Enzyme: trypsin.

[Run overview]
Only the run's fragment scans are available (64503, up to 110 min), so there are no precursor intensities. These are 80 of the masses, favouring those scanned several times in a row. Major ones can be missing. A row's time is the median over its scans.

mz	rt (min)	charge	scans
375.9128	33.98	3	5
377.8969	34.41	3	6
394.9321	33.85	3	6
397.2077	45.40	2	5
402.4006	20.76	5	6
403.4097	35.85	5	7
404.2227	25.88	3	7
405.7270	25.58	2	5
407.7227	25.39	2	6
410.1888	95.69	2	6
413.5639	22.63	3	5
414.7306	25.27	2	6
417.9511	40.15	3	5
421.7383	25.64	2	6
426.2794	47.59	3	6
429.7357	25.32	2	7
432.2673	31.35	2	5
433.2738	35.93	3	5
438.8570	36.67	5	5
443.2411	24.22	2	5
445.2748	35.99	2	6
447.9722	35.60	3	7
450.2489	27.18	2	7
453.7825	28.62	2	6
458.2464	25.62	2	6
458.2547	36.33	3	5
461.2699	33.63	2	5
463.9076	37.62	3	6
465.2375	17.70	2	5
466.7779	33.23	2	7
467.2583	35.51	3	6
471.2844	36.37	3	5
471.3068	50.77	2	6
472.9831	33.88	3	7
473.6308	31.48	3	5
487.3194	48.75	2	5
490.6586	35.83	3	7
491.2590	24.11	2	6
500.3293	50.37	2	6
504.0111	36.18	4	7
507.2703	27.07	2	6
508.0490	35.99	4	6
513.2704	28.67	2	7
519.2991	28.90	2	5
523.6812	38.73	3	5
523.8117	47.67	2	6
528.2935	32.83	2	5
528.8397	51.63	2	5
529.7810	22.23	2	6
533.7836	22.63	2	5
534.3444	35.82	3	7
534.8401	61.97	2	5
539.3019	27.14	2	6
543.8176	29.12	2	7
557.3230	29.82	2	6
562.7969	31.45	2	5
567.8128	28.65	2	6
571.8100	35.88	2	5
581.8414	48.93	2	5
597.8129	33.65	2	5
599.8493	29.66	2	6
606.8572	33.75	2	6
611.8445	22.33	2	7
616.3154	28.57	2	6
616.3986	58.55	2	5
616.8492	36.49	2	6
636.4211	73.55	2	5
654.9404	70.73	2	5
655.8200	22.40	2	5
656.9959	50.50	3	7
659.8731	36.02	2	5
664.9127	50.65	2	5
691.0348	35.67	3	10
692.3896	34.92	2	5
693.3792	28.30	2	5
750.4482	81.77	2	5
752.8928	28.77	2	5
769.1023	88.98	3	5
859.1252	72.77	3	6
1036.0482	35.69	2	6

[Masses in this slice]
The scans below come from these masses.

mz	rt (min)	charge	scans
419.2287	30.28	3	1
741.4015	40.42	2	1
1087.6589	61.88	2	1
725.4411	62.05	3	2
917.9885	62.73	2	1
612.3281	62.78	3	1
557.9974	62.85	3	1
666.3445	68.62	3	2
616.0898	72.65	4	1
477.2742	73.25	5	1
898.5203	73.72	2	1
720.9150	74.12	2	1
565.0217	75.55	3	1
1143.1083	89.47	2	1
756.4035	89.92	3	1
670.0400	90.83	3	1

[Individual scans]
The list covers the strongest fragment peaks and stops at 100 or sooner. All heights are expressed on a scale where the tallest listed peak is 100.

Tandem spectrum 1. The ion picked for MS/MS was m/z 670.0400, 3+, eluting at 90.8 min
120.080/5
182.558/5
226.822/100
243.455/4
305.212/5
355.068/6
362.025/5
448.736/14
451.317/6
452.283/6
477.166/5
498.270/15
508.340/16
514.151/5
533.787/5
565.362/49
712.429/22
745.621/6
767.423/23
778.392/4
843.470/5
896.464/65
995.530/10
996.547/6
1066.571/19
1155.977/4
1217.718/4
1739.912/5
Likeliest peptide: [TMTpro]-FISDEVAVMFGGK[TMTpro]
Estimated confidence: 99%
Other contenders: none
Assigned peaks: 896.464 is b5 | 565.362 is b2 | 767.423 is b4 | 712.429 is y4 | 1066.571 is b7 | 508.340 is y2 | 995.530 is b6 | 996.547 is y7-17 | 452.283 is b1 | 451.317 is y1 | 120.080 is imm F | 843.470 is y5 | 305.212 is cleaved tag

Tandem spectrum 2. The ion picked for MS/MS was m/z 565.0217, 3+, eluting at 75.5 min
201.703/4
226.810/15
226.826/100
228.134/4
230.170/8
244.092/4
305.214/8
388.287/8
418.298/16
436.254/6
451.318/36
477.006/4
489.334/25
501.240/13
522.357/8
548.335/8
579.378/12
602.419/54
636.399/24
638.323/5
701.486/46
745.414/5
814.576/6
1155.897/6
Likeliest peptide: [TMTpro]-IAIVLNEGGAK[TMTpro]
Estimated confidence: 99%
Other contenders: none
Assigned peaks: 602.419 is b3 | 701.486 is b4 | 451.318 is y1 | 489.334 is b2 | 636.399 is y4 | 418.298 is b1 | 579.378 is y3 | 305.214 is cleaved tag | 522.357 is y2 | 814.576 is b5 | 228.134 is int(LN) | 244.092 is int(NE)

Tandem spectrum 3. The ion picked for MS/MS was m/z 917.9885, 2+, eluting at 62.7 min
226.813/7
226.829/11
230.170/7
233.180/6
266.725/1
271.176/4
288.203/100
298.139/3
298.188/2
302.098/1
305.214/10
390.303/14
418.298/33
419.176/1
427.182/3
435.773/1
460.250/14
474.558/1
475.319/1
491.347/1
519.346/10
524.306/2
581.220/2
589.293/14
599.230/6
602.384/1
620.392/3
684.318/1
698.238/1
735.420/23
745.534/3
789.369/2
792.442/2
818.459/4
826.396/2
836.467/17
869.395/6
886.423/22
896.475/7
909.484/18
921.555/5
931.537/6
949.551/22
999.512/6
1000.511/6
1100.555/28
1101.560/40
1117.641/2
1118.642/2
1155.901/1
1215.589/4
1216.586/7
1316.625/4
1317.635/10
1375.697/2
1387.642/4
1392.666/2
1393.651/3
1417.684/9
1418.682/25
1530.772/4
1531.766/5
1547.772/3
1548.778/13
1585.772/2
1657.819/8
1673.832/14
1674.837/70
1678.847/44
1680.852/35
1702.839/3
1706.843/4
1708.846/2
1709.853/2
Likeliest peptide: [TMTpro]-LTTDTLPAEEGDLR
Estimated confidence: 99%
Other contenders: none
Assigned peaks: 288.203 is y2 | 418.298 is b1 | 1100.555 is y10 | 735.420 is b4 | 886.423 is y8 | 949.551 is b6 | 836.467 is b5 | 390.303 is a1 | 460.250 is y4 | 589.293 is y5 | 519.346 is b2 | 305.214 is cleaved tag | 1417.684 is y13 | 931.537 is b6-18 | 1000.511 is y9 13C | 999.512 is y9 | 599.230 is int(PAEEGD) | 869.395 is y8-17 | 921.555 is a6 | 1316.625 is y12 | 1215.589 is y11 | 818.459 is b5-18 | 271.176 is y2-17 | 620.392 is b3 | 1547.772 is b12 | 427.182 is int(PAEE) | 298.139 is int(PAE) | 1118.642 is b8 13C | 1117.641 is b8 | 789.369 is y7 | 302.098 is int(EGD) | 419.176 is int(TTDT) | 602.384 is b3-18 | 491.347 is a2

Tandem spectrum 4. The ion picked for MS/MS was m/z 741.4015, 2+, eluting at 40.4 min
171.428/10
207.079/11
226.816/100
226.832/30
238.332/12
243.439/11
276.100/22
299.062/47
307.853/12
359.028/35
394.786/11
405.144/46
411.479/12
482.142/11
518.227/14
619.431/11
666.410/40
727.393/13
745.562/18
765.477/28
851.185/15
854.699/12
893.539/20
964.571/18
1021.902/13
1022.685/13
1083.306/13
Likeliest peptide: M[Oxidation]QELAQVSQK[TMTpro]
Estimated confidence: 99%
Other contenders: none
Assigned peaks: 405.144 is b3 | 666.410 is y3 | 765.477 is y4 | 276.100 is b2 | 893.539 is y5 | 964.571 is y6 | 518.227 is b4

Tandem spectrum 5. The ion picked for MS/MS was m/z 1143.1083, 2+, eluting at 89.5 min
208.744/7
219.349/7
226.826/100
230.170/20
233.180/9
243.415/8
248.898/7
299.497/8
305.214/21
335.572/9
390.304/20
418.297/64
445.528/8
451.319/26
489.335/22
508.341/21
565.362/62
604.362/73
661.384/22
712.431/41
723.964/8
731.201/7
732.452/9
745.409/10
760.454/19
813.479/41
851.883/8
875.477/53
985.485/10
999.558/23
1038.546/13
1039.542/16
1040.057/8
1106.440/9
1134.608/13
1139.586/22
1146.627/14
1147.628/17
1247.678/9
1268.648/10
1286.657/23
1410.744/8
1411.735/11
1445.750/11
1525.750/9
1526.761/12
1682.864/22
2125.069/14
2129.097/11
Likeliest peptide: [TMTpro]-LADGVDYTFWTFGGK[TMTpro]
Estimated confidence: 99%
Other contenders: none
Assigned peaks: 604.362 is b3 | 418.297 is b1 | 565.362 is y3 | 875.477 is b6 | 712.431 is y4 | 813.479 is y5 | 451.319 is y1 | 1286.657 is b9 | 999.558 is y6 | 489.335 is b2 | 661.384 is b4 | 1139.586 is b8 | 305.214 is cleaved tag | 508.341 is y2 | 390.304 is a1 | 760.454 is b5 | 1147.628 is y7 13C | 1039.542 is b7 13C | 1146.627 is y7 | 1038.546 is b7 | 1411.735 is y9 13C | 1268.648 is b9-18 | 1247.678 is y8 | 732.452 is a5 | 1410.744 is y9

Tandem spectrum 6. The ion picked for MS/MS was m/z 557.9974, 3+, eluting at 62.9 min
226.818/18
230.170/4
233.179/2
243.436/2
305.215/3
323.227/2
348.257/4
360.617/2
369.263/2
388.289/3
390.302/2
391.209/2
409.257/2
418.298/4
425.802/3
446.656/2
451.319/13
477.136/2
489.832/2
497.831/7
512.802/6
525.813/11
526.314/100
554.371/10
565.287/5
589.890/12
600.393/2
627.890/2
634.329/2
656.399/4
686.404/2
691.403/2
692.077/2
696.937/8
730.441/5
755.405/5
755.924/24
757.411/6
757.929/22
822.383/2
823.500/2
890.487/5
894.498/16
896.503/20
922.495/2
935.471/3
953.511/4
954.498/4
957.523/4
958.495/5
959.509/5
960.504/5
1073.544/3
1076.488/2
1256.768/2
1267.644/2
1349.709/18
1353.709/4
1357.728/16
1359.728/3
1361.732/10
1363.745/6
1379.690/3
Likeliest peptide: [TMTpro]-K[TMTpro]IQEFGWR
Estimated confidence: 85%
Other contenders: none
Assigned peaks: 565.287 is y4 | 656.399 is b6^2 | 305.215 is cleaved tag | 425.802 is b2^2 | 935.471 is y7 | 369.263 is b1^2 | 627.890 is b5^2 | 822.383 is y6 | 489.832 is b3^2

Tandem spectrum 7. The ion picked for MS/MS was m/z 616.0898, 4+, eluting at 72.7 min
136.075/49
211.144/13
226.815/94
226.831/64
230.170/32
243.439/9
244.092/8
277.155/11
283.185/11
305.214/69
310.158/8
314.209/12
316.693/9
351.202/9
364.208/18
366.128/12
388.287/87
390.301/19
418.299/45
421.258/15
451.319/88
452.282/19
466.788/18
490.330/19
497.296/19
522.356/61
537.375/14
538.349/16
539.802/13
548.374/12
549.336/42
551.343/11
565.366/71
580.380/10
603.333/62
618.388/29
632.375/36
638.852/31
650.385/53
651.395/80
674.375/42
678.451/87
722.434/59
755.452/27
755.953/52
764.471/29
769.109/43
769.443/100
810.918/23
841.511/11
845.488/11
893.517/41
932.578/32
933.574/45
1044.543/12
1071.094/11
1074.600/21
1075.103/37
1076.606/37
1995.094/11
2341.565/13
Likeliest peptide: [TMTpro]-FIIYSDAAAPDRMPASK[TMTpro]
Estimated confidence: 99%
Other contenders: none
Assigned peaks: 451.319 is y1 | 678.451 is b3 | 565.366 is b2 | 305.214 is cleaved tag | 603.333 is y8^2 | 136.075 is imm Y | 674.375 is y10^2 | 638.852 is y9^2 | 810.918 is y13^2 | 452.282 is b1 | 497.296 is y6^2 | 538.349 is y2 | 537.375 is a2 | 366.128 is int(YSD) | 841.511 is b4

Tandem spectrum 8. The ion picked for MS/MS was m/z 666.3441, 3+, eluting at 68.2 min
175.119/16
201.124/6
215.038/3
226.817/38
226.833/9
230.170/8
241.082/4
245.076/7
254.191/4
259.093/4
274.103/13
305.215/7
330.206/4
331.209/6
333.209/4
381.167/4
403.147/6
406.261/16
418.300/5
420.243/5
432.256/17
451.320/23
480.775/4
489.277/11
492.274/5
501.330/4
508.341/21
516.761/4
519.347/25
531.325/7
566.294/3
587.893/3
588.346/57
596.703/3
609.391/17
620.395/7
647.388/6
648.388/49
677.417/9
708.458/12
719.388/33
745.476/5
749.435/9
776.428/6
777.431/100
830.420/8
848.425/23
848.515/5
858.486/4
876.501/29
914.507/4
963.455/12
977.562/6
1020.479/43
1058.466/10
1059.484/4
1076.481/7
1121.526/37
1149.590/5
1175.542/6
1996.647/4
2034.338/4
Likeliest peptide: [TMTpro]-TLEEVTGDQ[Deamidated]MGVTGVR
Estimated confidence: 99%
Other contenders: none
Assigned peaks: 777.431 is b4 | 588.346 is y6 | 648.388 is b3 | 1020.479 is y10 | 1121.526 is y11 | 719.388 is y7 | 876.501 is b5 | 519.347 is b2 | 848.425 is y8 | 432.256 is y4 | 175.119 is y1 | 406.261 is b1 | 274.103 is int(TGD) | 963.455 is y9 | 749.435 is a4 | 830.420 is y8-18 | 531.325 is y5 | 620.395 is a3 | 305.215 is cleaved tag | 245.076 is int(DQ[Deamidated]) | 331.209 is y3 | 201.124 is int(VT) | 403.147 is int(TGDQ[Deamidated]) | 1149.590 is b8 | 241.082 is int(EE-18) | 858.486 is b5-18 | 501.330 is b2-18 | 259.093 is int(EE)

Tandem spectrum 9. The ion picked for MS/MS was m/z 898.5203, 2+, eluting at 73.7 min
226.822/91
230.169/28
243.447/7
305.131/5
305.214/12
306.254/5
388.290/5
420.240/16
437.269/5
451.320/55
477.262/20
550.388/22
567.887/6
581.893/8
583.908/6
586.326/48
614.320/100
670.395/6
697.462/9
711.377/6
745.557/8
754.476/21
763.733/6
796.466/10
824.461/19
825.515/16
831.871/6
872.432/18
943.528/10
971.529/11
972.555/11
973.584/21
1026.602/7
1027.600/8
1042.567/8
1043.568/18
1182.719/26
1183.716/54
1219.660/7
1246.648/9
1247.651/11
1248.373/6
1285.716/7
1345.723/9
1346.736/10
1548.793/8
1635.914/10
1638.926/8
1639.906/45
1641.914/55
Likeliest peptide: [TMTpro]-DGHPLFAGFVK[TMTpro]
Estimated confidence: 99%
Other contenders: none
Assigned peaks: 614.320 is b3 | 451.320 is y1 | 586.326 is a3 | 1182.719 is y8 | 550.388 is y2 | 754.476 is y4 | 477.262 is b2 | 824.461 is b5 | 825.515 is y5 | 420.240 is b1 | 305.214 is cleaved tag | 1247.651 is b9 13C | 971.529 is b6 | 796.466 is a5 | 1346.736 is b10 13C | 943.528 is a6 | 1246.648 is b9 | 697.462 is y3 | 1345.723 is b10 | 1042.567 is b7 | 711.377 is b4

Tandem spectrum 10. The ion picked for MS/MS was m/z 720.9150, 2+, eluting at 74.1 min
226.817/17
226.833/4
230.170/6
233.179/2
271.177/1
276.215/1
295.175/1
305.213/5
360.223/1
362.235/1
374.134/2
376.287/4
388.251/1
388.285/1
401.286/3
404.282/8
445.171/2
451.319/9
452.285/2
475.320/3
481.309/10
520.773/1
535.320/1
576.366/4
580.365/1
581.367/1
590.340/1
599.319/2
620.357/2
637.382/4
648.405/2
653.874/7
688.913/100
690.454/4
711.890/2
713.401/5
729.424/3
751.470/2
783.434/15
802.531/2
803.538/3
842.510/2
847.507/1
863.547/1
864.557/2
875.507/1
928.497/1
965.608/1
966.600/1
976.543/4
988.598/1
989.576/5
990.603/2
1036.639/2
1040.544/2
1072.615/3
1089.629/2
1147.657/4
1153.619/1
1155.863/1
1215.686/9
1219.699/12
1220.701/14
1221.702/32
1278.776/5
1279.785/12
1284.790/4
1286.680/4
Likeliest peptide: [TMTpro]-M[Oxidation]FLAQEIIR
Estimated confidence: 90%
Other contenders: none
Assigned peaks: 688.913 is prec-64^2 | 783.434 is b4 | 305.213 is cleaved tag | 989.576 is y8 | 976.543 is b6-64 | 401.286 is y3 | 729.424 is y6 | 648.405 is b3-64 | 842.510 is y7 | 1089.629 is b7-64 | 1040.544 is b6 | 599.319 is b2 | 271.177 is y2-17 | 1153.619 is b7 | 535.320 is b2-64
Another precursor seems to contribute: [TMTpro]-VATLLGEK[TMTpro]/2 at m/z 719.96, with 451.319 is y1 | 475.320 is b2 | 576.366 is b3 | 580.365 is y2 | 637.382 is y3 | 802.531 is b5 | 863.547 is y5 | 988.598 is b7

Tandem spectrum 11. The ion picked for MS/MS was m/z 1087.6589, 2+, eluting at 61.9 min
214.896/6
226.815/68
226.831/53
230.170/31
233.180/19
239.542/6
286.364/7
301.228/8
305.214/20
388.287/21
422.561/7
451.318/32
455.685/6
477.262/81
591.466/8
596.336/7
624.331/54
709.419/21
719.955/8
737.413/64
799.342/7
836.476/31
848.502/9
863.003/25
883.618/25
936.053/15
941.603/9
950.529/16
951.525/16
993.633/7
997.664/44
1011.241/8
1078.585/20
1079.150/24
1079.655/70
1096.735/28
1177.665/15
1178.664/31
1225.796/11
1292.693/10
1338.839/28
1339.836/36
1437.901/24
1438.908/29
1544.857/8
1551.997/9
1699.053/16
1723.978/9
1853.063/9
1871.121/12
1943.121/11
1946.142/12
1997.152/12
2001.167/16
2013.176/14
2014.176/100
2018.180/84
Likeliest peptide: [TMTpro]-GDFIVNQVNK[TMTpro]K[TMTpro]
Estimated confidence: 99%
Other contenders: none
Assigned peaks: 477.262 is b2 | 737.413 is b4 | 624.331 is b3 | 997.664 is y3 | 1339.836 is y6 13C | 451.318 is y1 | 836.476 is b5 | 1438.908 is y7 13C | 1338.839 is y6 | 1096.735 is y4 | 883.618 is y2 | 1079.150 is prec-17^2 | 1437.901 is y7 | 709.419 is a4 | 1078.585 is b7 | 305.214 is cleaved tag | 951.525 is b6 13C | 950.529 is b6 | 1177.665 is b8 | 1723.978 is b10 | 596.336 is a3

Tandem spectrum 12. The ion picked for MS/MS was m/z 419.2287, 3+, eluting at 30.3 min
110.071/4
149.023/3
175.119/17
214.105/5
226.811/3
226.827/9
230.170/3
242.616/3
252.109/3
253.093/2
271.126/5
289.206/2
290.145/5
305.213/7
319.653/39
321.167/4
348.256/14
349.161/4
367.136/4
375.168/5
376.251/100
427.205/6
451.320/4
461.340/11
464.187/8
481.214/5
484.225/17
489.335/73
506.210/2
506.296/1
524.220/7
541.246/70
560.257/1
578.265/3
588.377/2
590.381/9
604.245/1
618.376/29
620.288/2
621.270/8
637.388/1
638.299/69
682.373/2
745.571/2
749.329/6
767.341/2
Likeliest peptide: [TMTpro]-ALEPGGHDR
Estimated confidence: 99%
Other contenders: none
Assigned peaks: 376.251 is b1 | 489.335 is b2 | 541.246 is y5 | 638.299 is y6 | 319.653 is y6^2 | 618.376 is b3 | 175.119 is y1 | 484.225 is y4 | 348.256 is a1 | 461.340 is a2 | 590.381 is a3 | 464.187 is int(PGGHD) | 621.270 is y6-17 | 305.213 is cleaved tag | 524.220 is y5-17 | 749.329 is y7-18 | 427.205 is y3 | 375.168 is y7-18^2 | 214.105 is y3^2 | 290.145 is y2 | 271.126 is y5^2 | 110.071 is imm H | 367.136 is int(GGHD) | 349.161 is int(PGGH) | 252.109 is int(GGH) | 242.616 is y4^2 | 620.288 is y6-18 | 767.341 is y7 | 253.093 is int(HD)

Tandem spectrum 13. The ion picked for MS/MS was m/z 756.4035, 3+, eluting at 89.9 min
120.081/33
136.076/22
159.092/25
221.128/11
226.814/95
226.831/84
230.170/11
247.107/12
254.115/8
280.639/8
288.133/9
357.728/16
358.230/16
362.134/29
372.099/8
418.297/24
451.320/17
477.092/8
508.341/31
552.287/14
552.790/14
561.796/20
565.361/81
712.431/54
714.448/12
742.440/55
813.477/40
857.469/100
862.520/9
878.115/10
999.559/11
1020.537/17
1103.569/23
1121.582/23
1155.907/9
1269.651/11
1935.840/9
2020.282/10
Against scan 5, the neutral mass is about 18.01 Da lighter. Shared peaks include that scan's b1, y1, y2, y3, y4, y5 and y6. Shifted by that mass: scan 5's b5 to 742.440, b6 to 857.469, b7 to 1020.537, b8 to 1121.582.
Likeliest peptide: [TMTpro]-LAD[Dehydrated]GVDYTFWTFGGK[TMTpro]
Estimated confidence: 85%
Other contenders: none
Assigned peaks: 857.469 is b6 | 565.361 is y3 | 742.440 is b5 | 712.431 is y4 | 813.477 is y5 | 120.081 is imm F | 508.341 is y2 | 159.092 is imm W | 418.297 is b1 | 1121.582 is b8 | 1103.569 is b8-18 | 136.076 is imm Y | 1020.537 is b7 | 451.320 is y1 | 714.448 is a5 | 999.559 is y6 | 288.133 is int(WT) | 254.115 is int(D[Dehydrated]GV)

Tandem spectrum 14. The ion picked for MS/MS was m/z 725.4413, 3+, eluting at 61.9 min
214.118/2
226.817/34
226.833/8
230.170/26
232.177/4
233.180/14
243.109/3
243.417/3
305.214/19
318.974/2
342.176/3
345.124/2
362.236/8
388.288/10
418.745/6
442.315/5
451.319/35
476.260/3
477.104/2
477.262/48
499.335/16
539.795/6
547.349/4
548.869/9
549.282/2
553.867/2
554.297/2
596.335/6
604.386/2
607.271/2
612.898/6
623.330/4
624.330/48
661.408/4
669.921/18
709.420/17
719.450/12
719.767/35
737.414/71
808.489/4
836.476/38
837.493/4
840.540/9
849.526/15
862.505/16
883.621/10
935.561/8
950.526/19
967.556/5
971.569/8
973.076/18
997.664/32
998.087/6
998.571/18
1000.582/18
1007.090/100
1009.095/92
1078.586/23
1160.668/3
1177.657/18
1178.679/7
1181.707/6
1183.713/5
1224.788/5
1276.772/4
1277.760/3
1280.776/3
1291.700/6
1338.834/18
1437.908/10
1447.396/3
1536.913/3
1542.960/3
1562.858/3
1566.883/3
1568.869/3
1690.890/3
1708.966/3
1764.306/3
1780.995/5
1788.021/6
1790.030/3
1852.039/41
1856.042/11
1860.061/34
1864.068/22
The same neutral mass as scan 11, at another charge and at about the same time. Shared peaks include scan 11's b6, b7, b8, y1, y2, y3, y6 and y7.
Likeliest peptide: [TMTpro]-GDFIVNQVNK[TMTpro]K[TMTpro]
Estimated confidence: 99%
Other contenders: none
Assigned peaks: 737.414 is b4 | 477.262 is b2 | 624.330 is b3 | 836.476 is b5 | 451.319 is y1 | 719.767 is prec-17^3 | 997.664 is y3 | 1078.586 is b7 | 950.526 is b6 | 305.214 is cleaved tag | 1338.834 is y6 | 669.921 is y6^2 | 1177.657 is b8 | 709.420 is a4 | 499.335 is y3^2 | 862.505 is b10^2 | 849.526 is y9^2 | 719.450 is y7^2 | 883.621 is y2 | 1437.908 is y7 | 548.869 is y4^2 | 362.236 is b1 | 596.335 is a3 | 612.898 is y5^2 | 1291.700 is b9 | 442.315 is y2^2 | 1224.788 is y5 | 808.489 is a5 | 547.349 is int(NK[TMTpro]) | 661.408 is y6-17^2 | 243.109 is int(NQ) | 342.176 is int(VNQ) | 214.118 is int(VN) | 604.386 is y5-17^2

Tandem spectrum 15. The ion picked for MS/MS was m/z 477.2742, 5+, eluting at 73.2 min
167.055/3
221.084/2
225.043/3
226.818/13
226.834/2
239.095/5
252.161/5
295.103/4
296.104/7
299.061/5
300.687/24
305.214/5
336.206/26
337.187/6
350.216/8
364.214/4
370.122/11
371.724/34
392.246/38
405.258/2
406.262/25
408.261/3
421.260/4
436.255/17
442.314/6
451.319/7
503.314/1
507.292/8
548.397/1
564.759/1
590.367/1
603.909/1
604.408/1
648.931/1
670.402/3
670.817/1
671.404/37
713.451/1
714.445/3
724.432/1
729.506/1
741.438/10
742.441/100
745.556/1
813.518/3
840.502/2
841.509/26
Likeliest peptide: no confident match

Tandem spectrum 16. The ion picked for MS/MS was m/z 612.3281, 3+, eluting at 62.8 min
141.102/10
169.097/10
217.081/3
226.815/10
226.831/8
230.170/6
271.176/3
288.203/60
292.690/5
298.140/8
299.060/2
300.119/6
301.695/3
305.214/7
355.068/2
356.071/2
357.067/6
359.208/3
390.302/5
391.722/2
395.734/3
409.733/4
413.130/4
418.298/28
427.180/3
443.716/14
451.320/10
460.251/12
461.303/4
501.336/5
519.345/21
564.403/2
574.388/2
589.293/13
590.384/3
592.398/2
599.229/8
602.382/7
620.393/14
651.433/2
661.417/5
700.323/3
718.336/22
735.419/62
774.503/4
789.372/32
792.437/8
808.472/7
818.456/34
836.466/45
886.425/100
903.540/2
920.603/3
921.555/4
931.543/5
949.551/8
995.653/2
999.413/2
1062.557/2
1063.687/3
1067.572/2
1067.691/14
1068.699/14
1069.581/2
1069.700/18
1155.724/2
Same neutral mass as scan 3, at another charge and at about the same time. Shared peaks include that scan's b4, b5, b6, y2, y4, y5, y7 and y8.
Likeliest peptide: [TMTpro]-LTTDTLPAEEGDLR
Estimated confidence: 99%
Other contenders: none
Assigned peaks: 886.425 is y8 | 735.419 is b4 | 288.203 is y2 | 836.466 is b5 | 818.456 is b5-18 | 789.372 is y7 | 418.298 is b1 | 718.336 is y6 | 519.345 is b2 | 443.716 is y8^2 | 620.393 is b3 | 589.293 is y5 | 460.251 is y4 | 141.102 is int(PA-28) | 169.097 is int(PA) | 599.229 is int(PAEEGD) | 298.140 is int(PAE) | 949.551 is b6 | 305.214 is cleaved tag | 808.472 is a5 | 602.382 is b3-18 | 501.336 is b2-18 | 390.302 is a1 | 931.543 is b6-18 | 921.555 is a6 | 427.180 is int(PAEE) | 700.323 is y6-18 | 217.081 is int(TD) | 271.176 is y2-17 | 592.398 is a3

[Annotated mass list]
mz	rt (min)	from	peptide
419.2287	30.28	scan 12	[TMTpro]-ALEPGGHDR
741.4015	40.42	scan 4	M[Oxidation]QELAQVSQK[TMTpro]
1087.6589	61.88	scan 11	[TMTpro]-GDFIVNQVNK[TMTpro]K[TMTpro]
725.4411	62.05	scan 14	[TMTpro]-GDFIVNQVNK[TMTpro]K[TMTpro]
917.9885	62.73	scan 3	[TMTpro]-LTTDTLPAEEGDLR
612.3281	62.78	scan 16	[TMTpro]-LTTDTLPAEEGDLR
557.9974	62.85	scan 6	[TMTpro]-K[TMTpro]IQEFGWR
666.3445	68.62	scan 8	[TMTpro]-TLEEVTGDQ[Deamidated]MGVTGVR
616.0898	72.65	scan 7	[TMTpro]-FIIYSDAAAPDRMPASK[TMTpro]
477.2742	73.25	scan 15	unknown
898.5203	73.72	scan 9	[TMTpro]-DGHPLFAGFVK[TMTpro]
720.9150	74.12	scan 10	[TMTpro]-M[Oxidation]FLAQEIIR
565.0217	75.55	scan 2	[TMTpro]-IAIVLNEGGAK[TMTpro]
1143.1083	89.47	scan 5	[TMTpro]-LADGVDYTFWTFGGK[TMTpro]
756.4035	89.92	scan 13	[TMTpro]-LAD[Dehydrated]GVDYTFWTFGGK[TMTpro]
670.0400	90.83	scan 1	[TMTpro]-FISDEVAVMFGGK[TMTpro]